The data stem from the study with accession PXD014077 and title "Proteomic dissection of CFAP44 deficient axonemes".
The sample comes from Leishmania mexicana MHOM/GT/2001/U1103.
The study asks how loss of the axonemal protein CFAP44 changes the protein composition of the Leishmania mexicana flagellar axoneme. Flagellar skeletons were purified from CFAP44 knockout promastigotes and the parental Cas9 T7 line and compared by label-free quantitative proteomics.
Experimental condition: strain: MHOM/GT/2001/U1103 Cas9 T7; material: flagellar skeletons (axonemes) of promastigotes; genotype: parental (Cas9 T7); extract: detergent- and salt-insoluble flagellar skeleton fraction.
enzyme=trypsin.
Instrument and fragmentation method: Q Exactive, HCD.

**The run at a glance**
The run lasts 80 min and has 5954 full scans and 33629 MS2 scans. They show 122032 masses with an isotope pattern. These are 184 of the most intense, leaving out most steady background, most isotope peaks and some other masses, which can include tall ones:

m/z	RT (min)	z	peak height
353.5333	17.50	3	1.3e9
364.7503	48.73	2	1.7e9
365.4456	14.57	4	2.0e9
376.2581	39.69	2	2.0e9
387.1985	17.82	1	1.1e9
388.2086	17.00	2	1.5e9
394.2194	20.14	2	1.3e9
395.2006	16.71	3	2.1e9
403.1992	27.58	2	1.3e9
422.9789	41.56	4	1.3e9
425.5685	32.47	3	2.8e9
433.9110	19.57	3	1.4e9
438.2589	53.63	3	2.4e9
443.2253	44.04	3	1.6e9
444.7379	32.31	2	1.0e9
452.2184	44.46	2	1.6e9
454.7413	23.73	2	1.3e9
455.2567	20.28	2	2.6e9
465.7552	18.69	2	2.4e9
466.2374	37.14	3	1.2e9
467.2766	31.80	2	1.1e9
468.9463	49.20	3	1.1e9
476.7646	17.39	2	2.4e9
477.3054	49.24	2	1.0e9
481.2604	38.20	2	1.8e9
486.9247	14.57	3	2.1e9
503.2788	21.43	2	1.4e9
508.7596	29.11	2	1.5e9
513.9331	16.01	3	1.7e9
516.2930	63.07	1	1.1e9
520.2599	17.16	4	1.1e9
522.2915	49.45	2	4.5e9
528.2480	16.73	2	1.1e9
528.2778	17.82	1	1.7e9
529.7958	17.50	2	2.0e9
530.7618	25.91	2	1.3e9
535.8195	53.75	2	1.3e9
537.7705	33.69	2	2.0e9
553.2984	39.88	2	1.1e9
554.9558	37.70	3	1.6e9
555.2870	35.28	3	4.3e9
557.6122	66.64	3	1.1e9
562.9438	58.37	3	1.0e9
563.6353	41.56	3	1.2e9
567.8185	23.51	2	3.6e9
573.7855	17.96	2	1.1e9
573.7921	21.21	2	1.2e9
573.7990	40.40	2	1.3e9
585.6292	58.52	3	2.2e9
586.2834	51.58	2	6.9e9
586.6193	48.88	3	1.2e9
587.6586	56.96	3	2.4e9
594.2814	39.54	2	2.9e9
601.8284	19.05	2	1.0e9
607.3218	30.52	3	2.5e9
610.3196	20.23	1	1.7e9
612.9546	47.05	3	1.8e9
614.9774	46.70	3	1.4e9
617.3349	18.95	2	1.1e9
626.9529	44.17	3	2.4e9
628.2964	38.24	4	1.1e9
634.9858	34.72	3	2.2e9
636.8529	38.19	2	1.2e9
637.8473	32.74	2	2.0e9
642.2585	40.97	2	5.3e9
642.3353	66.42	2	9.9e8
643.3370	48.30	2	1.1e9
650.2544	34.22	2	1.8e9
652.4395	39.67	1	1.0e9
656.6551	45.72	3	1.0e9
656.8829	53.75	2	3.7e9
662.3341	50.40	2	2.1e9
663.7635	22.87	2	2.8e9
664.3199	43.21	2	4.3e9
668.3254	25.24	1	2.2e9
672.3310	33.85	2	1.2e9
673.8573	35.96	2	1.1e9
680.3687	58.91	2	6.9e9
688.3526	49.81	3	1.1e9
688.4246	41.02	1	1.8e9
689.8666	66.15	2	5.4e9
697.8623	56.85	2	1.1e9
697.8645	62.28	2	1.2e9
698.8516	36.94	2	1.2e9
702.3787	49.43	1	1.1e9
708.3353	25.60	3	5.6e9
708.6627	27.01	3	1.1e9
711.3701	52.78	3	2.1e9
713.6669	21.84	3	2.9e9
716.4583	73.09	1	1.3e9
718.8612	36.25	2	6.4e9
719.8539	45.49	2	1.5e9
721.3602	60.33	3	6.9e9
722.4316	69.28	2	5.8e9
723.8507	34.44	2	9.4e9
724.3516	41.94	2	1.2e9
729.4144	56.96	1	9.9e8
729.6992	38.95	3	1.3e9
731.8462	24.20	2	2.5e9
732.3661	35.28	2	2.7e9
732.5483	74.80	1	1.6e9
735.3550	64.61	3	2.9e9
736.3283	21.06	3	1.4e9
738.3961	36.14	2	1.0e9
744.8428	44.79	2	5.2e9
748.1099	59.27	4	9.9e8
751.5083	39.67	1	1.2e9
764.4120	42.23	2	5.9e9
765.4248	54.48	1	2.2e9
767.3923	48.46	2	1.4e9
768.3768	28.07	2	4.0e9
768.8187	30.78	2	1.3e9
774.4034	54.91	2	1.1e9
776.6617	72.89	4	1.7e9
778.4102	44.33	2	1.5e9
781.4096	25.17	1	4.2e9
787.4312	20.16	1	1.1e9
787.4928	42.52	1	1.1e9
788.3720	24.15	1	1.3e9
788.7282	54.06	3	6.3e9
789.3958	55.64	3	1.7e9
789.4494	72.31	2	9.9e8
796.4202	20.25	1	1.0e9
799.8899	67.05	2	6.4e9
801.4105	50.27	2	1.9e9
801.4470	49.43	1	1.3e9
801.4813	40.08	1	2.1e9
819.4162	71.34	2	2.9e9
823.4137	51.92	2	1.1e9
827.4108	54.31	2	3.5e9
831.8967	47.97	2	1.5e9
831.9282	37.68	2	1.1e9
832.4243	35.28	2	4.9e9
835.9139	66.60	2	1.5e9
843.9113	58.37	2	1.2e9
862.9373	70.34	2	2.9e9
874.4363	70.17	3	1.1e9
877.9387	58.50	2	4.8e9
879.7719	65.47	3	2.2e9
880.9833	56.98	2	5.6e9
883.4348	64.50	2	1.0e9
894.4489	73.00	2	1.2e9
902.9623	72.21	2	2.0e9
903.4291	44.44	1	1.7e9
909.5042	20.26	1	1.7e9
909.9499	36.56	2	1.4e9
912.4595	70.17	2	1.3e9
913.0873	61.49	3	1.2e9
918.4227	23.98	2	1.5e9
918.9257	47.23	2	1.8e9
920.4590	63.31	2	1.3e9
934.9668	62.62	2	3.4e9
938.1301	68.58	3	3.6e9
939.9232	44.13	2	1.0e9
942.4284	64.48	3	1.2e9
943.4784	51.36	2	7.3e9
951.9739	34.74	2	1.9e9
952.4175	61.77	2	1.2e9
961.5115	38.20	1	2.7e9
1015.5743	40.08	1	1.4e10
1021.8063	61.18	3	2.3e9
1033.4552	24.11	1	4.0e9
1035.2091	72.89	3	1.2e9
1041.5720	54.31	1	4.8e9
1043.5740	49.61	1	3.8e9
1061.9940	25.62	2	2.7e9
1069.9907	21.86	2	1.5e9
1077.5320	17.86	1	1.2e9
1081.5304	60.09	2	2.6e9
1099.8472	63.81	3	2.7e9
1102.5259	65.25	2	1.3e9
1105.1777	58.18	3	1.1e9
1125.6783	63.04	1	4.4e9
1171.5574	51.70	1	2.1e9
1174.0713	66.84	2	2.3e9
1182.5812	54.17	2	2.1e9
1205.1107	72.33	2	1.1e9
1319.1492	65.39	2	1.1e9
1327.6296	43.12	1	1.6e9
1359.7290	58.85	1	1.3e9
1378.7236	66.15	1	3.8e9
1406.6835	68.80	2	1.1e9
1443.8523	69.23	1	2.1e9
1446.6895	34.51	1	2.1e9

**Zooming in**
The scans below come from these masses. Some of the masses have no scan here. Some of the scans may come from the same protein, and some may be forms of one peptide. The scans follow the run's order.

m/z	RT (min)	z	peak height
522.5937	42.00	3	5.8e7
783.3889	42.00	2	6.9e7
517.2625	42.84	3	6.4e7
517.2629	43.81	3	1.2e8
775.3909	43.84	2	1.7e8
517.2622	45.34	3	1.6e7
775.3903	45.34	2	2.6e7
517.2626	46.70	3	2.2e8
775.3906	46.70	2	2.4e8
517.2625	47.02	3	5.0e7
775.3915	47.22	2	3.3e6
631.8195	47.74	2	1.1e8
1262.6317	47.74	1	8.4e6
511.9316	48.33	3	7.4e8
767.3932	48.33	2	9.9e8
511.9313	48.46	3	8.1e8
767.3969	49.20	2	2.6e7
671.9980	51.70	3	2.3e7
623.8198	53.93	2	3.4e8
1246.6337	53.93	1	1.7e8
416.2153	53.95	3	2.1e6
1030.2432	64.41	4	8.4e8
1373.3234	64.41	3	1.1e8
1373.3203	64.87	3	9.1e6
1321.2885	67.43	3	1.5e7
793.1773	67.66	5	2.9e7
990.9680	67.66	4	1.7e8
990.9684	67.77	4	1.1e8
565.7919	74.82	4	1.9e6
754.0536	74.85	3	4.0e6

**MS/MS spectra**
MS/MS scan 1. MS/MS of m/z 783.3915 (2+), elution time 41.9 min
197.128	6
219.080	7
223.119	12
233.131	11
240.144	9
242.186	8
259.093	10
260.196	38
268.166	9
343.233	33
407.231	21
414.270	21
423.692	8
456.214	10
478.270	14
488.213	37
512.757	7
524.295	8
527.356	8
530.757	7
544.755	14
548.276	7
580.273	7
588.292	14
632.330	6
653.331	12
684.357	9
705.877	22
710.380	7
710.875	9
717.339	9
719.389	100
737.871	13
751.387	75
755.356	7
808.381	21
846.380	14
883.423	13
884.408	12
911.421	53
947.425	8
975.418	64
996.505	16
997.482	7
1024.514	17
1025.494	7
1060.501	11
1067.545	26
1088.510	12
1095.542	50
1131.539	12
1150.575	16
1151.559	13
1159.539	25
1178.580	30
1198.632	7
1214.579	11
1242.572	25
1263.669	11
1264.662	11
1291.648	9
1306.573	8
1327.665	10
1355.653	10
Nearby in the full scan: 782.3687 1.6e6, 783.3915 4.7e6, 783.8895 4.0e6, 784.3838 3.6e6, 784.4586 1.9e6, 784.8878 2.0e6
What each peak is:
260.196	y2+
407.231	y3+
478.270	y4+
588.292	b5+
717.339	b6+
846.380	b7+
423.692	b7++
975.418	b8+
488.213	b8++
1088.510	b9+
544.755	b9++
1159.539	b10+
580.273	b10++
1306.573	b11+
242.186	y2-H2O+
343.233	y3-CH4SO+
414.270	y4-CH4SO+
527.356	y5-CH4SO+
1198.632	y11-CH4SO+
240.144	b2-CH4SO+
524.295	b5-CH4SO+
653.331	b6-CH4SO+
911.421	b8-CH4SO+
1095.542	b10-CH4SO+
1242.572	b11-CH4SO+
1355.653	b12-CH4SO+
947.425	a8+
1060.501	a9+
1131.539	a10+
751.387	precursor-CH4SO++
Leading candidate: M[Oxidation]RQGVEEELAM[Oxidation]LK
Reliability: 0.99
From: Paraflagellar rod protein 1D (LMXM_08_29_1760, E9ALP7)

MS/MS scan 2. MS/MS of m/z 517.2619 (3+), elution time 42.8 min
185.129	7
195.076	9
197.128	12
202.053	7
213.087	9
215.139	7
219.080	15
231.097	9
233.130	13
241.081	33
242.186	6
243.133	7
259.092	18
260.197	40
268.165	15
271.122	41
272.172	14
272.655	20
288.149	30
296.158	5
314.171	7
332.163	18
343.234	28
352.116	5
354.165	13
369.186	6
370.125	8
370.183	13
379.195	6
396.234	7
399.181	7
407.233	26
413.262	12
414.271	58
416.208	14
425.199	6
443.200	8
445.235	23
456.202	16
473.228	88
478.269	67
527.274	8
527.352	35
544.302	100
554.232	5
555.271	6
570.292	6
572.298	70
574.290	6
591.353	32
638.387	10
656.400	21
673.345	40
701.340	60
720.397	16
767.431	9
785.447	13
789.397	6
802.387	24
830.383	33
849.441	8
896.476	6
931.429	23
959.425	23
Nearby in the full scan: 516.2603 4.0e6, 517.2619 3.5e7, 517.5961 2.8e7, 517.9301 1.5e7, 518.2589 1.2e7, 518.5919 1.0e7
Compared with scan 1, this peptide measures about 16.00 Da lighter. Shared peaks include scan 1's y2+, y3+ and y4+. Shifted by that mass: that scan's b5+ to 572.298, b6+ to 701.340, b7+ to 830.383, b8+ to 959.425.
What each peak is:
260.197	y2+
407.233	y3+
478.269	y4+
591.353	y5+
720.397	y6+
849.441	y7+
288.149	b2+
416.208	b3+
473.228	b4+
572.298	b5+
701.340	b6+
830.383	b7+
959.425	b8+
242.186	y2-H2O+
343.234	y3-CH4SO+
414.271	y4-CH4SO+
527.352	y5-CH4SO+
656.400	y6-CH4SO+
271.122	b2-NH3+
399.181	b3-NH3+
456.202	b4-NH3+
555.271	b5-NH3+
445.235	a4+
544.302	a5+
673.345	a6+
802.387	a7+
931.429	a8+
185.129	LA internal
215.139	EL-CO internal
219.080	AM[Oxidation] internal
231.097	EE-CO internal
241.081	EE-H2O internal
243.133	EL internal
259.092	EE internal
296.158	ELA-H2O internal
314.171	ELA internal
332.163	LAM[Oxidation] internal
Leading candidate: MRQGVEEELAM[Oxidation]LK
Reliability: 0.99
From: Paraflagellar rod protein 1D (LMXM_08_29_1760, E9ALP7)

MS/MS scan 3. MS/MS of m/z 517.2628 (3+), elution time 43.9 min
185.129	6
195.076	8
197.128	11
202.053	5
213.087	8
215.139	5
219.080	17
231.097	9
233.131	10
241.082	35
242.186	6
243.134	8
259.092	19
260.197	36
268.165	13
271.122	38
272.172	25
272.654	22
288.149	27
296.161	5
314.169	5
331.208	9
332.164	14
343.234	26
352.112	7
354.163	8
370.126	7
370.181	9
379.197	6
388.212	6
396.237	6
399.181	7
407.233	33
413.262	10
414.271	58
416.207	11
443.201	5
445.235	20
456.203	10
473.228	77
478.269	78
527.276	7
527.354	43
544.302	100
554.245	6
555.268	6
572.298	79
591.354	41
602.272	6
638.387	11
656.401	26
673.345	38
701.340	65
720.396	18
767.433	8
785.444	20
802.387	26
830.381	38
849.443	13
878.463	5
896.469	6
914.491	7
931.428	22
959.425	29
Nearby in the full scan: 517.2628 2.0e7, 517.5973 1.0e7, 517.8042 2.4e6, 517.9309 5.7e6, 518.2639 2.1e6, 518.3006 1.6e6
Same precursor as scan 2. The peaks in common include scan 2's b7+, b8+, y2+, y3+, y4+, y5+, y6+ and y7+.
What each peak is:
260.197	y2+
407.233	y3+
478.269	y4+
591.354	y5+
720.396	y6+
849.443	y7+
288.149	b2+
416.207	b3+
473.228	b4+
572.298	b5+
701.340	b6+
830.381	b7+
959.425	b8+
242.186	y2-H2O+
343.234	y3-CH4SO+
414.271	y4-CH4SO+
527.354	y5-CH4SO+
656.401	y6-CH4SO+
785.444	y7-CH4SO+
271.122	b2-NH3+
399.181	b3-NH3+
456.203	b4-NH3+
555.268	b5-NH3+
388.212	a3+
445.235	a4+
544.302	a5+
673.345	a6+
802.387	a7+
931.428	a8+
185.129	LA internal
215.139	EL-CO internal
219.080	AM[Oxidation] internal
231.097	EE-CO internal
241.082	EE-H2O internal
243.134	EL internal
259.092	EE internal
296.161	ELA-H2O internal
314.169	ELA internal
332.164	LAM[Oxidation] internal
Leading candidate: MRQGVEEELAM[Oxidation]LK
Reliability: 0.99
From: Paraflagellar rod protein 1D (LMXM_08_29_1760, E9ALP7)

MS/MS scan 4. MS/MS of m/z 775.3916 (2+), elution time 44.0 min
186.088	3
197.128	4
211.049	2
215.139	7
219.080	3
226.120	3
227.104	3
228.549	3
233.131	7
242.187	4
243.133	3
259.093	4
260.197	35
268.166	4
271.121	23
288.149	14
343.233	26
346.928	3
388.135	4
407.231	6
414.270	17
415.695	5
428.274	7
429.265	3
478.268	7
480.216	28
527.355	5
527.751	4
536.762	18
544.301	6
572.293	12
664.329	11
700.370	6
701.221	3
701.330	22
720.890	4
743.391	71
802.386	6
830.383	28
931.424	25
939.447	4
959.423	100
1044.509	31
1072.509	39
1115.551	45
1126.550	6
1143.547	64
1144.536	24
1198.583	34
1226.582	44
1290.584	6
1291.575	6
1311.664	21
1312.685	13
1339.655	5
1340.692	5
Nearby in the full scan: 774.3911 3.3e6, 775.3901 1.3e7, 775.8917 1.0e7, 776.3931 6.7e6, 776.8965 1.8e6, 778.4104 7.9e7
The same neutral mass as scan 3, at another charge and at about the same time. Recurring here: scan 3's b2+, b5+, b7+, b8+, y2+, y3+ and y4+.
What each peak is:
260.197	y2+
407.231	y3+
478.268	y4+
288.149	b2+
572.293	b5+
830.383	b7+
415.695	b7++
959.423	b8+
480.216	b8++
1072.509	b9+
536.762	b9++
1143.547	b10+
1290.584	b11+
242.187	y2-H2O+
343.233	y3-CH4SO+
414.270	y4-CH4SO+
527.355	y5-CH4SO+
271.121	b2-NH3+
527.751	b9-H2O++
1226.582	b11-CH4SO+
544.301	a5+
802.386	a7+
931.424	a8+
1044.509	a9+
1115.551	a10+
743.391	precursor-CH4SO++
186.088	QG internal
215.139	EL-CO internal
219.080	AM[Oxidation] internal
243.133	EL internal
259.093	EE internal
388.135	EEE internal
Leading candidate: MRQGVEEELAM[Oxidation]LK
Reliability: 0.99
From: Paraflagellar rod protein 1D (LMXM_08_29_1760, E9ALP7)

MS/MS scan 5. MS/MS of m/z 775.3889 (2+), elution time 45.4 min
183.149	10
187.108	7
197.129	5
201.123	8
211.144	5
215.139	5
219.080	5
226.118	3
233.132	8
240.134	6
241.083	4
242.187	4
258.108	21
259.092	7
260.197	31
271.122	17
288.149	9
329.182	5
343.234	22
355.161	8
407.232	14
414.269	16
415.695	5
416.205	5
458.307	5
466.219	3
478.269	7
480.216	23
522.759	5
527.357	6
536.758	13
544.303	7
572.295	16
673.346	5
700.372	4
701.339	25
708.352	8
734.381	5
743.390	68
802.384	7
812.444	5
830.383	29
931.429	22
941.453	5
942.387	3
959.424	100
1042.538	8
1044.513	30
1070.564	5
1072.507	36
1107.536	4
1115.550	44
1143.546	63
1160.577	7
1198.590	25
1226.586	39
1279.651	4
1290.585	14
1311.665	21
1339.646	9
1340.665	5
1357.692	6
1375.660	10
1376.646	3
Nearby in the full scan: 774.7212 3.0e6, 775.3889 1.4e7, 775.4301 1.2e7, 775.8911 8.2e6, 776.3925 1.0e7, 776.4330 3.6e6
The same neutral mass as scan 2, in a different charge state, but 3 min later. Shared peaks include that scan's b3+, b5+, b6+, b7+, b8+, y2+, y3+ and y4+.
What each peak is:
260.197	y2+
407.232	y3+
478.269	y4+
288.149	b2+
416.205	b3+
572.295	b5+
701.339	b6+
830.383	b7+
415.695	b7++
959.424	b8+
480.216	b8++
1072.507	b9+
536.758	b9++
1143.546	b10+
1290.585	b11+
242.187	y2-H2O+
343.234	y3-CH4SO+
414.269	y4-CH4SO+
527.357	y5-CH4SO+
271.122	b2-NH3+
1226.586	b11-CH4SO+
544.303	a5+
673.346	a6+
802.384	a7+
931.429	a8+
1044.513	a9+
1115.550	a10+
743.390	precursor-CH4SO++
219.080	AM[Oxidation] internal
241.083	EE-H2O internal
259.092	EE internal
Leading candidate: MRQGVEEELAM[Oxidation]LK
Reliability: 0.99
From: Paraflagellar rod protein 1D (LMXM_08_29_1760, E9ALP7)

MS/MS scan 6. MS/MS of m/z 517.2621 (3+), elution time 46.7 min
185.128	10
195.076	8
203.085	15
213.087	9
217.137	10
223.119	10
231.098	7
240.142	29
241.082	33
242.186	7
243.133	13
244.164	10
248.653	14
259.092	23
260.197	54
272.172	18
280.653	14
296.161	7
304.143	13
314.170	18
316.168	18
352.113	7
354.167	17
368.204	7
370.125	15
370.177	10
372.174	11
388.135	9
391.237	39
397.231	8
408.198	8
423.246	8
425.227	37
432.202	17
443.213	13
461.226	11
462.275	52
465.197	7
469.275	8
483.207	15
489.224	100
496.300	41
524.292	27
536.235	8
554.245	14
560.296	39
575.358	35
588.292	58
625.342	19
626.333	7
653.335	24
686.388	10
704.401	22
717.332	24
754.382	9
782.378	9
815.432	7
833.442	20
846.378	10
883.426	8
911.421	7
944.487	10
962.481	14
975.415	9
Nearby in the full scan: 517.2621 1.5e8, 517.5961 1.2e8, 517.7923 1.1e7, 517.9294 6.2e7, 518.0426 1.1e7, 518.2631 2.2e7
Relative to scan 1, this peptide measures about 16.00 Da lighter. The peaks in common include that scan's b5+, b6+, b7+, b8+ and y2+. Shifted by that mass: scan 1's y3+ to 391.237, y4+ to 462.275.
What each peak is:
260.197	y2+
391.237	y3+
462.275	y4+
575.358	y5+
704.401	y6+
833.442	y7+
962.481	y8+
304.143	b2+
432.202	b3+
489.224	b4+
588.292	b5+
717.332	b6+
846.378	b7+
975.415	b8+
242.186	y2-H2O+
686.388	y6-H2O+
815.432	y7-H2O+
368.204	b3-CH4SO+
425.227	b4-CH4SO+
524.292	b5-CH4SO+
653.335	b6-CH4SO+
782.378	b7-CH4SO+
911.421	b8-CH4SO+
461.226	a4+
560.296	a5+
185.128	LA internal
203.085	AM internal
231.098	EE-CO internal
241.082	EE-H2O internal
243.133	EL internal
259.092	EE internal
296.161	ELA-H2O internal
314.170	ELA internal
316.168	LAM internal
354.167	EEL-H2O internal
370.125	EEE-H2O internal
372.174	EEL internal
388.135	EEE internal
443.213	EELA internal
Leading candidate: M[Oxidation]RQGVEEELAMLK
Reliability: 0.99
From: Paraflagellar rod protein 1D (LMXM_08_29_1760, E9ALP7)

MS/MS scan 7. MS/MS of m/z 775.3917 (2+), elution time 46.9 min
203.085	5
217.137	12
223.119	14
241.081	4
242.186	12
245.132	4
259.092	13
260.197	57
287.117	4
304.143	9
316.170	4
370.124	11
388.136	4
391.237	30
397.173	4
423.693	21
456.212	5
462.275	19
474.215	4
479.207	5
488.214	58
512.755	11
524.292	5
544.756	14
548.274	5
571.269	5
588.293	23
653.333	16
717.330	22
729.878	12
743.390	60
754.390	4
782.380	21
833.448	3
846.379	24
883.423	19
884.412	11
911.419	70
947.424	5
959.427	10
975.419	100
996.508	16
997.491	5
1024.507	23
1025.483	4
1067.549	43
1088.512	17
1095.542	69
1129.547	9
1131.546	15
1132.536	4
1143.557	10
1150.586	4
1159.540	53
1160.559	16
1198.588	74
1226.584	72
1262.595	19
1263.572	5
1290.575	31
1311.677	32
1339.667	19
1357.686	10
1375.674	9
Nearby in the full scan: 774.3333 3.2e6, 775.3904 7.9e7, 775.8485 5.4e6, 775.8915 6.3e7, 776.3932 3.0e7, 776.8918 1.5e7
The same neutral mass as scan 6, at another charge and at about the same time. The peaks in common include that scan's b5+, b6+, b7+, b8+, y2+, y3+, y4+ and y7+.
What each peak is:
260.197	y2+
391.237	y3+
462.275	y4+
833.448	y7+
304.143	b2+
588.293	b5+
717.330	b6+
846.379	b7+
423.693	b7++
975.419	b8+
488.214	b8++
1088.512	b9+
544.756	b9++
1159.540	b10+
1290.575	b11+
242.186	y2-H2O+
287.117	b2-NH3+
524.292	b5-CH4SO+
571.269	b5-NH3+
653.333	b6-CH4SO+
782.380	b7-CH4SO+
911.419	b8-CH4SO+
479.207	b8-H2O++
1024.507	b9-CH4SO+
1095.542	b10-CH4SO+
1226.584	b11-CH4SO+
1339.667	b12-CH4SO+
947.424	a8+
1131.546	a10+
1262.595	a11+
743.390	precursor-CH4SO++
316.170	LAM internal
370.124	EEE-H2O internal
388.136	EEE internal
Leading candidate: M[Oxidation]RQGVEEELAMLK
Reliability: 0.99
From: Paraflagellar rod protein 1D (LMXM_08_29_1760, E9ALP7)

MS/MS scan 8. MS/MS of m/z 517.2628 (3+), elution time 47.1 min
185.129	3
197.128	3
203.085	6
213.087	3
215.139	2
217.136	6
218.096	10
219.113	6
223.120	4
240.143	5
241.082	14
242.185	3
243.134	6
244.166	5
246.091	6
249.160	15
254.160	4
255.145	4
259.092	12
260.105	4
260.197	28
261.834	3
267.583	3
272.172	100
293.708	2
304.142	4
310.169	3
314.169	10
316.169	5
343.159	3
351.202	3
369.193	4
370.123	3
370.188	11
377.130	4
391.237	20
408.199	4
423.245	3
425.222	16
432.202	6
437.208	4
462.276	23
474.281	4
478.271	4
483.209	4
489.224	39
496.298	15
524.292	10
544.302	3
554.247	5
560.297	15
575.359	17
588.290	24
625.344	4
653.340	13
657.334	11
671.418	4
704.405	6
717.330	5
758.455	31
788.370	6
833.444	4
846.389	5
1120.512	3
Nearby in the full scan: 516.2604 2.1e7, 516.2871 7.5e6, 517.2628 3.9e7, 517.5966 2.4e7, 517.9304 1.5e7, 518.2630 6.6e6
The same precursor as scan 6 and at about the same time. Recurring here: that scan's b6+, b7+, y2+, y3+, y4+, y5+, y6+ and y7+.
What each peak is:
260.197	y2+
391.237	y3+
462.276	y4+
575.359	y5+
704.405	y6+
833.444	y7+
304.142	b2+
432.202	b3+
489.224	b4+
588.290	b5+
717.330	b6+
846.389	b7+
242.185	y2-H2O+
240.143	b2-CH4SO+
524.292	b5-CH4SO+
653.340	b6-CH4SO+
560.297	a5+
314.169	ELA internal
316.169	LAM internal
Leading candidate: M[Oxidation]RQGVEEELAMLK
Reliability: 0.99
From: Paraflagellar rod protein 1D (LMXM_08_29_1760, E9ALP7)

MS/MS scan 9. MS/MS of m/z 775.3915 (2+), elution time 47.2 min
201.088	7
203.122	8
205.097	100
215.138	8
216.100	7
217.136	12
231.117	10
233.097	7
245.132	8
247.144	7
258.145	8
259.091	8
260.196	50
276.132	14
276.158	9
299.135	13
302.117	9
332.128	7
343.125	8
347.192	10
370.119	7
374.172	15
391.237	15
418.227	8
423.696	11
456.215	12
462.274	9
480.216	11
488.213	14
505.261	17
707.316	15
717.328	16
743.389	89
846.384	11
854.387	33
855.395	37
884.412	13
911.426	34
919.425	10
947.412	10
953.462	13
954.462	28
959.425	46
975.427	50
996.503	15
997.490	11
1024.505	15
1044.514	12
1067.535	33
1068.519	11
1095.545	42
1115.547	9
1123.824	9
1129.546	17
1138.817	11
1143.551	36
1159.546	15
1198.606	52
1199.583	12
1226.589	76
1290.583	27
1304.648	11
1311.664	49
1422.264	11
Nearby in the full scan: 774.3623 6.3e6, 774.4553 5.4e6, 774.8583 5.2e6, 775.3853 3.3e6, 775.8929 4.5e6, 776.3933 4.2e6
The same precursor as scan 7 and at about the same time. Recurring here: that scan's b7++, b8+, b8++, b10+, b11+, y2+, y3+ and y4+.
What each peak is:
260.196	y2+
391.237	y3+
462.274	y4+
717.328	b6+
846.384	b7+
423.696	b7++
975.427	b8+
488.213	b8++
1159.546	b10+
1290.583	b11+
1044.514	y9-NH3+
911.426	b8-CH4SO+
1024.505	b9-CH4SO+
1095.545	b10-CH4SO+
1226.589	b11-CH4SO+
743.389	precursor-CH4SO++
Leading candidate: M[Oxidation]RQGVEEELAMLK
Reliability: 0.99
From: Paraflagellar rod protein 1D (LMXM_08_29_1760, E9ALP7)

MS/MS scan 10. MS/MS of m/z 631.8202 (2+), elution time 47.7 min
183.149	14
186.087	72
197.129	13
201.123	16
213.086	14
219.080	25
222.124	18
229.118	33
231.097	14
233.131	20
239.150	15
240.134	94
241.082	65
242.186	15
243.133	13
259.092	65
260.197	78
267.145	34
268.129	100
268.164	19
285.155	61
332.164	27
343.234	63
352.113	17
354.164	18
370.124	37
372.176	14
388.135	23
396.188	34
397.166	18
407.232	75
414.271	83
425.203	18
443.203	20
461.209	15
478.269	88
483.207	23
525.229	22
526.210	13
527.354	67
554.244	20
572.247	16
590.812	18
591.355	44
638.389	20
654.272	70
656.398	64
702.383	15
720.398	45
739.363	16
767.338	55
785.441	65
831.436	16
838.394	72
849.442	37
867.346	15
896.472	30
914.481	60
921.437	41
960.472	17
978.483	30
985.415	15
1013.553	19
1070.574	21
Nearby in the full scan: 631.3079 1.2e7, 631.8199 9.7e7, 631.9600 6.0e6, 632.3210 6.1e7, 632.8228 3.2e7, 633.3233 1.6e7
Against scan 5, the neutral mass is about 287.14 Da lighter. The peaks in common include scan 5's y2+, y3+ and y4+. Shifted by that mass: that scan's b5+ to 285.155 (b3+ here).
What each peak is:
260.197	y2+
407.232	y3+
478.269	y4+
591.355	y5+
720.398	y6+
849.442	y7+
978.483	y8+
186.087	b2+
285.155	b3+
242.186	y2-H2O+
343.234	y3-CH4SO+
414.271	y4-CH4SO+
527.354	y5-CH4SO+
656.398	y6-CH4SO+
702.383	y6-H2O+
785.441	y7-CH4SO+
831.436	y7-H2O+
914.481	y8-CH4SO+
960.472	y8-H2O+
1013.553	y9-CH4SO+
1070.574	y10-CH4SO+
267.145	b3-H2O+
268.129	b3-NH3+
396.188	b4-H2O+
525.229	b5-H2O+
526.210	b5-NH3+
654.272	b6-H2O+
838.394	b8-H2O+
201.123	VE-CO internal
219.080	AM[Oxidation] internal
229.118	VE internal
231.097	EE-CO internal
241.082	EE-H2O internal
243.133	EL internal
259.092	EE internal
332.164	LAM[Oxidation] internal
354.164	EEL-H2O internal
370.124	EEE-H2O internal
372.176	EEL internal
388.135	EEE internal
461.209	ELAM[Oxidation] internal
Leading candidate: QGVEEELAM[Oxidation]LK
Reliability: 0.99
From: Paraflagellar rod protein 1D (LMXM_08_29_1760, E9ALP7)

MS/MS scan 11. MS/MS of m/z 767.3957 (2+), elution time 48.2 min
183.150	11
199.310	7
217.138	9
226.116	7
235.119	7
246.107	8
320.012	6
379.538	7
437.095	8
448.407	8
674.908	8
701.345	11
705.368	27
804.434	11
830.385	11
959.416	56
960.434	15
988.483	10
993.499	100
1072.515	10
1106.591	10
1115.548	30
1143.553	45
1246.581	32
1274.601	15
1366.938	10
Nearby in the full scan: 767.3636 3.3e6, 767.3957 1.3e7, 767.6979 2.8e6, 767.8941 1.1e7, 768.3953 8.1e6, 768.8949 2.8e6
Relative to scan 5, this peptide measures about 15.99 Da lighter. The peaks in common include scan 5's b6+, b7+, b9+ and b10+. Moved by the same mass: scan 5's b11+ to 1274.601.
What each peak is:
701.345	b6+
830.385	b7+
1072.515	b9+
1143.553	b10+
1274.601	b11+
Leading candidate: MRQGVEEELAMLK
Reliability: 0.99
From: Paraflagellar rod protein 1D (LMXM_08_29_1760, E9ALP7)

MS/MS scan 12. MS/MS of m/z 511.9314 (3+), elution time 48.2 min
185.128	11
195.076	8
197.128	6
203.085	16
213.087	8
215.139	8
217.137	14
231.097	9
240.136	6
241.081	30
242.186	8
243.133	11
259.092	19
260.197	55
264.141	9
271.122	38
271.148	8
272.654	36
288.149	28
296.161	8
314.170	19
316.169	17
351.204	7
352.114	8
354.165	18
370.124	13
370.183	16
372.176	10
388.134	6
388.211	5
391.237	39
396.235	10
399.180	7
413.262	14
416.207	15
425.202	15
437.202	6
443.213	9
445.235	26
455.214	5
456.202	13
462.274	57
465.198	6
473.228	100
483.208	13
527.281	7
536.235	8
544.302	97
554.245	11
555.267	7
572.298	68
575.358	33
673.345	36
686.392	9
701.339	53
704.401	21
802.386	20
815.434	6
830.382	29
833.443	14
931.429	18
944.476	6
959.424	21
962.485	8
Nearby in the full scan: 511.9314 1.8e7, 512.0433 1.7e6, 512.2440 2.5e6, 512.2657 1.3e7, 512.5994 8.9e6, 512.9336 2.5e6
Relative to scan 5, the neutral mass is about 15.99 Da lighter. Recurring here: that scan's b2+, b3+, b5+, b6+, b7+, b8+ and y2+. Moved by the same mass: scan 5's y3+ to 391.237, y4+ to 462.274.
What each peak is:
260.197	y2+
391.237	y3+
462.274	y4+
575.358	y5+
704.401	y6+
833.443	y7+
962.485	y8+
288.149	b2+
416.207	b3+
473.228	b4+
572.298	b5+
701.339	b6+
830.382	b7+
959.424	b8+
242.186	y2-H2O+
686.392	y6-H2O+
815.434	y7-H2O+
944.476	y8-H2O+
271.122	b2-NH3+
399.180	b3-NH3+
455.214	b4-H2O+
456.202	b4-NH3+
555.267	b5-NH3+
388.211	a3+
445.235	a4+
544.302	a5+
673.345	a6+
802.386	a7+
931.429	a8+
185.128	LA internal
203.085	AM internal
215.139	EL-CO internal
231.097	EE-CO internal
241.081	EE-H2O internal
243.133	EL internal
259.092	EE internal
296.161	ELA-H2O internal
314.170	ELA internal
316.169	LAM internal
354.165	EEL-H2O internal
370.124	EEE-H2O internal
372.176	EEL internal
388.134	EEE internal
443.213	EELA internal
Leading candidate: MRQGVEEELAMLK
Reliability: 0.99
From: Paraflagellar rod protein 1D (LMXM_08_29_1760, E9ALP7)

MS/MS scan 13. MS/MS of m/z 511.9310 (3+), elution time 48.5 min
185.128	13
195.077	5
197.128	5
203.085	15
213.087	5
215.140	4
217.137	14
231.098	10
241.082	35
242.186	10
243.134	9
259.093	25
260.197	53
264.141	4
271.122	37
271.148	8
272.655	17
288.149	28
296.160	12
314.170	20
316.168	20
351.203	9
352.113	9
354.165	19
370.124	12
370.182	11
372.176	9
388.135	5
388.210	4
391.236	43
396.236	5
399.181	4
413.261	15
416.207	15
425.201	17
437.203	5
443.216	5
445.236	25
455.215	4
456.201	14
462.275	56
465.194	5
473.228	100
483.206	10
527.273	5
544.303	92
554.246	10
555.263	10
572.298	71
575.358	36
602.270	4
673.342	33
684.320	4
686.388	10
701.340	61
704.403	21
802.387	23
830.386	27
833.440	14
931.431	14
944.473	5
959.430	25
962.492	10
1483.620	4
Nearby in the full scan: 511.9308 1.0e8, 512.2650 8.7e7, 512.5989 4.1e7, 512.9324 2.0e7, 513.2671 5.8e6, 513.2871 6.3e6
The same precursor as scan 12 and at about the same time. The peaks in common include scan 12's b8+, y2+, y3+, y4+, y5+, y6+, y7+ and y8+.
What each peak is:
260.197	y2+
391.236	y3+
462.275	y4+
575.358	y5+
704.403	y6+
833.440	y7+
962.492	y8+
288.149	b2+
416.207	b3+
473.228	b4+
572.298	b5+
701.340	b6+
830.386	b7+
959.430	b8+
242.186	y2-H2O+
686.388	y6-H2O+
944.473	y8-H2O+
271.122	b2-NH3+
399.181	b3-NH3+
455.215	b4-H2O+
456.201	b4-NH3+
555.263	b5-NH3+
684.320	b6-NH3+
388.210	a3+
445.236	a4+
544.303	a5+
673.342	a6+
802.387	a7+
931.431	a8+
185.128	LA internal
203.085	AM internal
215.140	EL-CO internal
231.098	EE-CO internal
241.082	EE-H2O internal
243.134	EL internal
259.093	EE internal
296.160	ELA-H2O internal
314.170	ELA internal
316.168	LAM internal
354.165	EEL-H2O internal
370.124	EEE-H2O internal
372.176	EEL internal
388.135	EEE internal
443.216	EELA internal
Leading candidate: MRQGVEEELAMLK
Reliability: 0.99
From: Paraflagellar rod protein 1D (LMXM_08_29_1760, E9ALP7)

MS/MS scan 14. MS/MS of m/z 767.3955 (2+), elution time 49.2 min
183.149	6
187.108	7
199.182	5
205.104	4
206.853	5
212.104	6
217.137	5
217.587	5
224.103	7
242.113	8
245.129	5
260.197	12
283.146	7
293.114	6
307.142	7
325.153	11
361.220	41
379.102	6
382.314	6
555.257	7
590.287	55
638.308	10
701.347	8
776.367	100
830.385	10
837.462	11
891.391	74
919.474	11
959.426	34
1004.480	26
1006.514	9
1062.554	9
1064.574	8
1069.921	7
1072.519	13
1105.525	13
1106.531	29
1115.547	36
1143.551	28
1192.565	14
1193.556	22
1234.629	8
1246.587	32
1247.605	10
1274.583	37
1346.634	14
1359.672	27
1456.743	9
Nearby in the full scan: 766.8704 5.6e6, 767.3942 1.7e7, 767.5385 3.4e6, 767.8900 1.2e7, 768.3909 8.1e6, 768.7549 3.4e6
Same precursor as scan 11. Recurring here: scan 11's b6+, b7+, b9+, b10+ and b11+.
What each peak is:
260.197	y2+
701.347	b6+
830.385	b7+
959.426	b8+
1072.519	b9+
1143.551	b10+
1274.583	b11+
1115.547	a10+
Leading candidate: MRQGVEEELAMLK
Reliability: 0.99
From: Paraflagellar rod protein 1D (LMXM_08_29_1760, E9ALP7)
Another precursor seems to contribute: SVGPSTLDWGGDVSR/2 at m/z 766.87, with b2+ 187.108, y3+ 361.220, y6+ 590.287, y7+ 776.367, y9+ 1004.480, y10+ 1105.525, y11+ 1192.565, y13+ 1346.634

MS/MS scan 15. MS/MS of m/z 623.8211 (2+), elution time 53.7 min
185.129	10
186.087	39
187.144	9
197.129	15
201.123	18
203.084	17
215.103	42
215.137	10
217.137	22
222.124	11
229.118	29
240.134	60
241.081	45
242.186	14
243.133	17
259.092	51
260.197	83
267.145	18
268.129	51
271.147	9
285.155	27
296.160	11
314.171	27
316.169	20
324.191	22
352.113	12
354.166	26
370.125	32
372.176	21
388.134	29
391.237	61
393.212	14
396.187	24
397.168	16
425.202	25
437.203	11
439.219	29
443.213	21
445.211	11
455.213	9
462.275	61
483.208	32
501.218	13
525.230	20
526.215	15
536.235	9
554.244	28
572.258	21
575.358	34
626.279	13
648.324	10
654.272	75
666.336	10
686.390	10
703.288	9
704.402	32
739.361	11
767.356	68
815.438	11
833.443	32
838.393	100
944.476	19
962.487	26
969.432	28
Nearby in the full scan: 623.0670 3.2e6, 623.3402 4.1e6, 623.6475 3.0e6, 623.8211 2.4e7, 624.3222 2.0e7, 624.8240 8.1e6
Compared with scan 10, the neutral mass is about 16.00 Da lighter. The peaks in common include scan 10's b2+, b3+ and y2+. Shifted by that mass: that scan's y3+ to 391.237, y4+ to 462.275, y5+ to 575.358, y6+ to 704.402, y7+ to 833.443.
What each peak is:
260.197	y2+
391.237	y3+
462.275	y4+
575.358	y5+
704.402	y6+
833.443	y7+
962.487	y8+
186.087	b2+
285.155	b3+
242.186	y2-H2O+
686.390	y6-H2O+
815.438	y7-H2O+
944.476	y8-H2O+
267.145	b3-H2O+
268.129	b3-NH3+
396.187	b4-H2O+
397.168	b4-NH3+
525.230	b5-H2O+
526.215	b5-NH3+
654.272	b6-H2O+
767.356	b7-H2O+
838.393	b8-H2O+
969.432	b9-H2O+
185.129	LA internal
201.123	VE-CO internal
203.084	AM internal
229.118	VE internal
241.081	EE-H2O internal
243.133	EL internal
259.092	EE internal
296.160	ELA-H2O internal
314.171	ELA internal
316.169	LAM internal
354.166	EEL-H2O internal
370.125	EEE-H2O internal
372.176	EEL internal
388.134	EEE internal
443.213	EELA internal
445.211	ELAM internal
501.218	EEEL internal
Leading candidate: QGVEEELAMLK
Reliability: 0.99
From: Paraflagellar rod protein 1D (LMXM_08_29_1760, E9ALP7)

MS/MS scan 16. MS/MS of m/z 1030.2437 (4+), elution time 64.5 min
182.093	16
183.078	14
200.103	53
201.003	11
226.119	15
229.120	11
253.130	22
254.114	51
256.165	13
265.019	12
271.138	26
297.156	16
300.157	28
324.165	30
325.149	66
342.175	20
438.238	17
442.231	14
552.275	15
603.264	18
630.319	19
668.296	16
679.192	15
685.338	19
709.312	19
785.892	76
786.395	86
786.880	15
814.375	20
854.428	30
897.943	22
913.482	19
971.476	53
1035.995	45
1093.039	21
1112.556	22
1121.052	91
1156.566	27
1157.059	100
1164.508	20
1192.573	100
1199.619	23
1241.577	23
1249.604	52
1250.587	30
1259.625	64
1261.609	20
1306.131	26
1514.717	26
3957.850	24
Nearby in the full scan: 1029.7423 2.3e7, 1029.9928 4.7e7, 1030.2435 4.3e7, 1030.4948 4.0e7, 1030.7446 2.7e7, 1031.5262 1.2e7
What each peak is:
1259.625	y10+
630.319	y10++
785.892	y13++
854.428	y14++
897.943	y15++
971.476	y16++
1035.995	y17++
1121.052	y19++
1156.566	y20++
1249.604	y22++
1306.131	y23++
200.103	b2+
271.138	b3+
342.175	b4+
1112.556	y19-NH3++
182.093	b2-H2O+
183.078	b2-NH3+
253.130	b3-H2O+
254.114	b3-NH3+
324.165	b4-H2O+
325.149	b4-NH3+
438.238	b5-NH3+
552.275	b6-H2O+
668.296	b7-NH3+
814.375	b8-H2O+
709.312	b13-NH3++
229.120	LD internal
256.165	AAL internal
300.157	ALD internal
786.395	y13++ 13C
1157.059	y20++ 13C
Leading candidate: QAAALDDFKESEEALDAAGIEFSHPVDENNEEVLTRR isolated at M+2
Reliability: 0.90
From: Paraflagellar rod protein 1D (LMXM_08_29_1760, E9ALP7)

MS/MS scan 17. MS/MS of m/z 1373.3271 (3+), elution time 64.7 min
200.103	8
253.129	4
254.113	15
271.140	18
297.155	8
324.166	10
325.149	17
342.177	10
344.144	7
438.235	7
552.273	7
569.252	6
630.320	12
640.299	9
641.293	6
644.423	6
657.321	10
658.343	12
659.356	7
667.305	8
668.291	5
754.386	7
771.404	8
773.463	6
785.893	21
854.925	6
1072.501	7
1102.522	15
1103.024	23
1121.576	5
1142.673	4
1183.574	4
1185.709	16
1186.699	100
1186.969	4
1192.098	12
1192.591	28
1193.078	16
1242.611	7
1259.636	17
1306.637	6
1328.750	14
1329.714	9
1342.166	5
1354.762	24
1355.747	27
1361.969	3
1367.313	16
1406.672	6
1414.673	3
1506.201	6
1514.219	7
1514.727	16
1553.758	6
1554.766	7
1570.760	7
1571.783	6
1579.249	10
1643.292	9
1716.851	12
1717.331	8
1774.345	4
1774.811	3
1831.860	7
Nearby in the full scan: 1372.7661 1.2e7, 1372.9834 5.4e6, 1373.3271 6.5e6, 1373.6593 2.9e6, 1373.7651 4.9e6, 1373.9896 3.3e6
What each peak is:
644.423	y5+
773.463	y6+
1259.636	y10+
630.320	y10++
785.893	y13++
1514.219	y27++
200.103	b2+
271.140	b3+
342.177	b4+
1242.611	y10-NH3+
1553.758	y13-NH3+
1183.574	y21-NH3++
253.129	b3-H2O+
254.113	b3-NH3+
324.166	b4-H2O+
325.149	b4-NH3+
438.235	b5-NH3+
552.273	b6-H2O+
667.305	b7-H2O+
668.291	b7-NH3+
1072.501	b10-NH3+
344.144	LDD internal
1514.727	y27++ 13C
1554.766	y13-NH3+ 13C
Leading candidate: QAAALDDFKESEEALDAAGIEFSHPVDENNEEVLTRR isolated at M+2
Reliability: 0.65
Runners-up: QAAALDDFKESEEALDAAGIEFSHPVDENN[Deamidated]EEVLTRR isolated at M+1 (confidence 0.10); QAAALDDFKESEEALDAAGIEFSHPVDEN[Deamidated]NEEVLTRR isolated at M+1 (confidence 0.10)
Deamidation and a 13C precursor both add about 1 Da.
From: Paraflagellar rod protein 1D (LMXM_08_29_1760, E9ALP7)

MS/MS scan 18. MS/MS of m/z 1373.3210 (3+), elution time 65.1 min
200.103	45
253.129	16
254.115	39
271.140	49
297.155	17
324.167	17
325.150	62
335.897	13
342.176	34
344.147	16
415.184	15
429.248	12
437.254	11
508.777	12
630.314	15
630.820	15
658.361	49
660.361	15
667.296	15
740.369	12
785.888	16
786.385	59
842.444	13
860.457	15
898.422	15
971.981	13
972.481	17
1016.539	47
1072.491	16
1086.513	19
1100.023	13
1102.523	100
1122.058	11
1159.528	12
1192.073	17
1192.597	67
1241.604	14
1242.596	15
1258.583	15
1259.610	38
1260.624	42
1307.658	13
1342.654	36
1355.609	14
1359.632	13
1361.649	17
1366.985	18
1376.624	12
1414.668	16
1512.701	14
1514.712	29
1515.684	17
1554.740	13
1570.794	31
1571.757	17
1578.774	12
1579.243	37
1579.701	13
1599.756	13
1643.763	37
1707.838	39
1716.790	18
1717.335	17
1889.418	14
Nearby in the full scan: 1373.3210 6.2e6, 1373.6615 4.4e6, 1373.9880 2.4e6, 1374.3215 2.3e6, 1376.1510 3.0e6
What each peak is:
1016.539	y8+
508.777	y8++
1260.624	y10+
630.820	y10++
1571.757	y13+
786.385	y13++
898.422	y15++
971.981	y16++
1192.597	y21++
1514.712	y27++
1579.243	y28++
1716.790	y30++
200.103	b2+
271.140	b3+
342.176	b4+
1242.596	y10-H2O+
1554.740	y13-NH3+
1707.838	y30-H2O++
253.129	b3-H2O+
254.115	b3-NH3+
324.167	b4-H2O+
325.150	b4-NH3+
437.254	b5-H2O+
667.296	b7-H2O+
1072.491	b10-NH3+
1159.528	b11-NH3+
1366.985	precursor-H2O+++
344.147	LDD internal
415.184	ALDD internal
972.481	y16++ 13C
Leading candidate: QAAALDDFKESEEALDAAGIEFSHPVDEN[Deamidated]NEEVLTRR isolated at M+1
Reliability: 0.85
From: Paraflagellar rod protein 1D (LMXM_08_29_1760, E9ALP7)

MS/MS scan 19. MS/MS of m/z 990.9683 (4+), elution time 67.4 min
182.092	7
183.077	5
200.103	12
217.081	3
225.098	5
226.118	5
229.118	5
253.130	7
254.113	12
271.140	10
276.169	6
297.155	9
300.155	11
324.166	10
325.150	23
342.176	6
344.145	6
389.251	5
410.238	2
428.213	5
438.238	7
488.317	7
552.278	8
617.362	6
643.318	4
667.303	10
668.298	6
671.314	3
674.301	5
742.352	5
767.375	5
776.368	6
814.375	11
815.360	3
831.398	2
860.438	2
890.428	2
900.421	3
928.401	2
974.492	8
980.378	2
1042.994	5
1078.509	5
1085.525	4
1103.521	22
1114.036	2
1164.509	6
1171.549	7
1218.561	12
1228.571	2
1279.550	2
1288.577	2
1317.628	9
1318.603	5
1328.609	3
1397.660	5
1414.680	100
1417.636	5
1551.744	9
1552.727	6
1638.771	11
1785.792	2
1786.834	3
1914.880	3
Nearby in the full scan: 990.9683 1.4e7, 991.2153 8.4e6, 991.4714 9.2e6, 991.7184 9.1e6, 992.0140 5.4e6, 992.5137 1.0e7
What each peak is:
276.169	y2+
389.251	y3+
488.317	y4+
617.362	y5+
860.438	y7+
974.492	y8+
1103.521	y9+
552.278	y9++
1218.561	y10+
1317.628	y11+
1414.680	y12+
1551.744	y13+
776.368	y13++
1638.771	y14+
1914.880	y16+
1042.994	y18++
1078.509	y19++
1114.036	y20++
1171.549	y21++
200.103	b2+
271.140	b3+
342.176	b4+
1085.525	y9-H2O+
1397.660	y12-NH3+
767.375	y13-H2O++
182.092	b2-H2O+
183.077	b2-NH3+
253.130	b3-H2O+
254.113	b3-NH3+
324.166	b4-H2O+
325.150	b4-NH3+
438.238	b5-NH3+
667.303	b7-H2O+
668.298	b7-NH3+
814.375	b8-H2O+
815.360	b8-NH3+
1288.577	b12-NH3+
1786.834	b17-H2O+
217.081	ES internal
225.098	SH internal
229.118	LD internal
300.155	ALD internal
344.145	LDD internal
Leading candidate: QAAALDDFKESEEALDAAGIEFSHPVDENNEEVLTR isolated at M+1
Reliability: 0.99
From: Paraflagellar rod protein 1D (LMXM_08_29_1760, E9ALP7)

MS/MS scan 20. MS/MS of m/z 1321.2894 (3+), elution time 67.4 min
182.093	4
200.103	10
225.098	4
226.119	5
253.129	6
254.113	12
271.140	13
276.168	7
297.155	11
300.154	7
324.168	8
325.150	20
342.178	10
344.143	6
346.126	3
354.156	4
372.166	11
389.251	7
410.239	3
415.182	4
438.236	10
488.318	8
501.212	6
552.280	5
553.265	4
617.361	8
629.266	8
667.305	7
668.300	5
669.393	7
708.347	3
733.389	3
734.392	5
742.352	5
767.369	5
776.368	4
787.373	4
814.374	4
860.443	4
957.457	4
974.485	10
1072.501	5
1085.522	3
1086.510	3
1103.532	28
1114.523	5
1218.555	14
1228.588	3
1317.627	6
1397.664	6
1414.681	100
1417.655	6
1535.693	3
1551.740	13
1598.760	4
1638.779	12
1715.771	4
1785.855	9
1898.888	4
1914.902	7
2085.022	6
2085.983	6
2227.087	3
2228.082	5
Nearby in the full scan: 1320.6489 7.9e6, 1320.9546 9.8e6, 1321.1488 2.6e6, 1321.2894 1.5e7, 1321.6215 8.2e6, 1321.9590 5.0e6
What each peak is:
276.168	y2+
389.251	y3+
488.318	y4+
617.361	y5+
860.443	y7+
974.485	y8+
1103.532	y9+
552.280	y9++
1218.555	y10+
1317.627	y11+
1414.681	y12+
1551.740	y13+
776.368	y13++
1638.779	y14+
1785.855	y15+
1914.902	y16+
2085.022	y18+
2227.087	y20+
200.103	b2+
271.140	b3+
342.178	b4+
957.457	y8-NH3+
1085.522	y9-H2O+
1086.510	y9-NH3+
1397.664	y12-NH3+
767.369	y13-H2O++
182.093	b2-H2O+
253.129	b3-H2O+
254.113	b3-NH3+
324.168	b4-H2O+
325.150	b4-NH3+
438.236	b5-NH3+
553.265	b6-NH3+
667.305	b7-H2O+
668.300	b7-NH3+
814.374	b8-H2O+
1072.501	b10-NH3+
1715.771	b16-H2O+
225.098	SH internal
300.154	ALD internal
344.143	LDD internal
346.126	ESE internal
354.156	FSH-H2O internal
372.166	FSH internal
415.182	ALDD internal
501.212	EFSH internal
2228.082	y20+ 13C
Leading candidate: QAAALDDFKESEEALDAAGIEFSHPVDENNEEVLTR isolated at M+2
Reliability: 0.99
From: Paraflagellar rod protein 1D (LMXM_08_29_1760, E9ALP7)

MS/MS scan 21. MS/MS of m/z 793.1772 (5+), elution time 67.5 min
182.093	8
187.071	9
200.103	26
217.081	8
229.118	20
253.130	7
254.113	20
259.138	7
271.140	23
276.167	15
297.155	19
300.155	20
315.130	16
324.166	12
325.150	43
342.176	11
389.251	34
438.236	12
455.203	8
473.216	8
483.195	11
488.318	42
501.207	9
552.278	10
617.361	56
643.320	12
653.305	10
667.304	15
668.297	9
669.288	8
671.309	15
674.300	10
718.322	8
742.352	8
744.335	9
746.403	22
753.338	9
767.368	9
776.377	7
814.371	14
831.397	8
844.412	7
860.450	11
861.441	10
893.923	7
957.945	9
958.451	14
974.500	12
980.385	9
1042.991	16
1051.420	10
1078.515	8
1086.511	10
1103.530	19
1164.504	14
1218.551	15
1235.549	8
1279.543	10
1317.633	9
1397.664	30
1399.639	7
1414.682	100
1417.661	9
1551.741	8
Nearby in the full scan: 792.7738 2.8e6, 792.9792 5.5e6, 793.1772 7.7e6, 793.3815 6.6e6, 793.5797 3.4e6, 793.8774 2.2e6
What each peak is:
276.167	y2+
389.251	y3+
488.318	y4+
617.361	y5+
746.403	y6+
860.450	y7+
974.500	y8+
1103.530	y9+
552.278	y9++
1218.551	y10+
1317.633	y11+
1414.682	y12+
1551.741	y13+
776.377	y13++
957.945	y16++
1042.991	y18++
1078.515	y19++
200.103	b2+
271.140	b3+
342.176	b4+
653.305	b12++
753.338	b14++
259.138	y2-NH3+
1086.511	y9-NH3+
1397.664	y12-NH3+
767.368	y13-H2O++
182.093	b2-H2O+
253.130	b3-H2O+
254.113	b3-NH3+
324.166	b4-H2O+
325.150	b4-NH3+
438.236	b5-NH3+
667.304	b7-H2O+
668.297	b7-NH3+
814.371	b8-H2O+
744.335	b14-H2O++
893.923	b17-H2O++
187.071	DA internal
217.081	ES internal
229.118	LD internal
300.155	ALD internal
315.130	DAAG internal
501.207	EFSH internal
669.288	PVDENN internal
958.451	y16++ 13C
Leading candidate: QAAALDDFKESEEALDAAGIEFSHPVDENNEEVLTR isolated at M+2
Reliability: 0.99
From: Paraflagellar rod protein 1D (LMXM_08_29_1760, E9ALP7)

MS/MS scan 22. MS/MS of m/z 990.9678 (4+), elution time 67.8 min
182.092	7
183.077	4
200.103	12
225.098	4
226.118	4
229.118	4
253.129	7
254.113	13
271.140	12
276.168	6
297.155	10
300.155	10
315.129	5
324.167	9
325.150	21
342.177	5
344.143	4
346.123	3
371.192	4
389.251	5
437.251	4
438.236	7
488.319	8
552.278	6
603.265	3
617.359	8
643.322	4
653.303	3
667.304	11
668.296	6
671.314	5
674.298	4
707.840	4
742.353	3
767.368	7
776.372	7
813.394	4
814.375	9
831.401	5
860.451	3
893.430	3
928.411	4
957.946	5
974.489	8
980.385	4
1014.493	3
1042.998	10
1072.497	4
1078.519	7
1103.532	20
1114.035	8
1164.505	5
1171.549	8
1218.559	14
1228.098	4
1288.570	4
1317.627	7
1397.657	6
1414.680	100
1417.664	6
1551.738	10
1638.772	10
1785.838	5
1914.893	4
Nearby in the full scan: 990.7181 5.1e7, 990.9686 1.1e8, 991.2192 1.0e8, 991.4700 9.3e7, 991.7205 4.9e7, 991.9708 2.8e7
What each peak is:
276.168	y2+
389.251	y3+
488.319	y4+
617.359	y5+
860.451	y7+
974.489	y8+
1103.532	y9+
1218.559	y10+
1317.627	y11+
1414.680	y12+
707.840	y12++
1551.738	y13+
776.372	y13++
1638.772	y14+
1785.838	y15+
893.430	y15++
1914.893	y16+
957.946	y16++
1014.493	y17++
1042.998	y18++
1078.519	y19++
1114.035	y20++
1171.549	y21++
1228.098	y22++
200.103	b2+
271.140	b3+
342.177	b4+
653.303	b12++
1397.657	y12-NH3+
767.368	y13-H2O++
182.092	b2-H2O+
183.077	b2-NH3+
253.129	b3-H2O+
254.113	b3-NH3+
324.167	b4-H2O+
325.150	b4-NH3+
437.251	b5-H2O+
438.236	b5-NH3+
667.304	b7-H2O+
814.375	b8-H2O+
1072.497	b10-NH3+
1288.570	b12-NH3+
225.098	SH internal
229.118	LD internal
300.155	ALD internal
315.129	DAAG internal
344.143	LDD internal
346.123	ESE internal
371.192	AALD internal
Leading candidate: QAAALDDFKESEEALDAAGIEFSHPVDENNEEVLTR isolated at M+1
Reliability: 0.99
From: Paraflagellar rod protein 1D (LMXM_08_29_1760, E9ALP7)

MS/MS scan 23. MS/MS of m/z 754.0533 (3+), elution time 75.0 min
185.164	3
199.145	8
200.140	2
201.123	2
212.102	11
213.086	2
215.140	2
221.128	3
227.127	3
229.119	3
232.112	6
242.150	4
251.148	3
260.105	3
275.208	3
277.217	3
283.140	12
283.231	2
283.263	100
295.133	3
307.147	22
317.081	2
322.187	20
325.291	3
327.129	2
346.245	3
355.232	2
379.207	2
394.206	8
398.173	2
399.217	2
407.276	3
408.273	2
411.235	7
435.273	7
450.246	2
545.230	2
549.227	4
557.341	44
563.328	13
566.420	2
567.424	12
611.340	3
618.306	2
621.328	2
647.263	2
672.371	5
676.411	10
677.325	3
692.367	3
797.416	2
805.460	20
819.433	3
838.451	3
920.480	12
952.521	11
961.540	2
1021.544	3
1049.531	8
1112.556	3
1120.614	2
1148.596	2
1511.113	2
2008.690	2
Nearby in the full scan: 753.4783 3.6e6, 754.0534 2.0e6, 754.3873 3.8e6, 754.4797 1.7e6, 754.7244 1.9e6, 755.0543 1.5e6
What each peak is:
275.208	y2+
346.245	y3+
557.341	y5+
672.371	y6+
819.433	y7+
920.480	y8+
1049.531	y9+
1148.596	y10+
322.187	b3+
435.273	b4+
563.328	b5+
676.411	b6+
805.460	b7+
952.521	b8+
1112.556	b9+
407.276	a4+
283.140	PNA internal
327.129	DPN internal
355.232	IQL internal
379.207	HIQ internal
411.235	PNAK internal
450.246	AHIQ internal
Leading candidate: LAHIQLEFC[Carbamidomethyl]VETFDPNAKK
Reliability: 0.99
From: Paraflagellar rod protein 1D (LMXM_08_29_1760, E9ALP7)

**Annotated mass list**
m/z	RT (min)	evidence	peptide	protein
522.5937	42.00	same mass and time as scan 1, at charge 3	M[Oxidation]RQGVEEELAM[Oxidation]LK	Paraflagellar rod protein 1D (E9ALP7)
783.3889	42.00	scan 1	M[Oxidation]RQGVEEELAM[Oxidation]LK	Paraflagellar rod protein 1D (E9ALP7)
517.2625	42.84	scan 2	MRQGVEEELAM[Oxidation]LK	Paraflagellar rod protein 1D (E9ALP7)
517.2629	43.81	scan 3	MRQGVEEELAM[Oxidation]LK	Paraflagellar rod protein 1D (E9ALP7)
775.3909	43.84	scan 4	MRQGVEEELAM[Oxidation]LK	Paraflagellar rod protein 1D (E9ALP7)
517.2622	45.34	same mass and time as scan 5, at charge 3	MRQGVEEELAM[Oxidation]LK	Paraflagellar rod protein 1D (E9ALP7)
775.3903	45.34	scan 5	MRQGVEEELAM[Oxidation]LK	Paraflagellar rod protein 1D (E9ALP7)
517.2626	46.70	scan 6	M[Oxidation]RQGVEEELAMLK	Paraflagellar rod protein 1D (E9ALP7)
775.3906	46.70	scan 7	M[Oxidation]RQGVEEELAMLK	Paraflagellar rod protein 1D (E9ALP7)
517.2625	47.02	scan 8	M[Oxidation]RQGVEEELAMLK	Paraflagellar rod protein 1D (E9ALP7)
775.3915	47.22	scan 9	M[Oxidation]RQGVEEELAMLK	Paraflagellar rod protein 1D (E9ALP7)
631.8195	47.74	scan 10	QGVEEELAM[Oxidation]LK	Paraflagellar rod protein 1D (E9ALP7)
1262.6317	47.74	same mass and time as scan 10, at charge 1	QGVEEELAM[Oxidation]LK	Paraflagellar rod protein 1D (E9ALP7)
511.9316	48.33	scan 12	MRQGVEEELAMLK	Paraflagellar rod protein 1D (E9ALP7)
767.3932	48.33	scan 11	MRQGVEEELAMLK	Paraflagellar rod protein 1D (E9ALP7)
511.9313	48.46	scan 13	MRQGVEEELAMLK	Paraflagellar rod protein 1D (E9ALP7)
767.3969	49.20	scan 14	MRQGVEEELAMLK	Paraflagellar rod protein 1D (E9ALP7)
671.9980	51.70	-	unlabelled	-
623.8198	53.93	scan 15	QGVEEELAMLK	Paraflagellar rod protein 1D (E9ALP7)
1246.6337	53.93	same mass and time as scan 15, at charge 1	QGVEEELAMLK	Paraflagellar rod protein 1D (E9ALP7)
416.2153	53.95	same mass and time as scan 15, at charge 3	QGVEEELAMLK	Paraflagellar rod protein 1D (E9ALP7)
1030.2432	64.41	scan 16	QAAALDDFKESEEALDAAGIEFSHPVDENNEEVLTRR isolated at M+2	Paraflagellar rod protein 1D (E9ALP7)
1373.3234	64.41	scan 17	QAAALDDFKESEEALDAAGIEFSHPVDENNEEVLTRR isolated at M+2 (uncertain)	Paraflagellar rod protein 1D (E9ALP7)
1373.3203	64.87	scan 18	QAAALDDFKESEEALDAAGIEFSHPVDEN[Deamidated]NEEVLTRR isolated at M+1	Paraflagellar rod protein 1D (E9ALP7)
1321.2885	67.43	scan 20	QAAALDDFKESEEALDAAGIEFSHPVDENNEEVLTR isolated at M+2	Paraflagellar rod protein 1D (E9ALP7)
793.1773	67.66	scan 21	QAAALDDFKESEEALDAAGIEFSHPVDENNEEVLTR isolated at M+2	Paraflagellar rod protein 1D (E9ALP7)
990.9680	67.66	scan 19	QAAALDDFKESEEALDAAGIEFSHPVDENNEEVLTR isolated at M+1	Paraflagellar rod protein 1D (E9ALP7)
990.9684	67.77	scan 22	QAAALDDFKESEEALDAAGIEFSHPVDENNEEVLTR isolated at M+1	Paraflagellar rod protein 1D (E9ALP7)
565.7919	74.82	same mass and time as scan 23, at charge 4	LAHIQLEFC[Carbamidomethyl]VETFDPNAKK	Paraflagellar rod protein 1D (E9ALP7)
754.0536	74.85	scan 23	LAHIQLEFC[Carbamidomethyl]VETFDPNAKK	Paraflagellar rod protein 1D (E9ALP7)

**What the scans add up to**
- Scans 1, 2, 3, 4, 5, 6, 7, 8, 9, 10, 11, 12, 13, 14, 15, 16, 17, 18, 19, 20, 21, 22 and 23: 5 peptides of Paraflagellar rod protein 1D (LMXM_08_29_1760, E9ALP7). These scans cover residues 456-474, 485-497 and 500-536 of its 595 residues.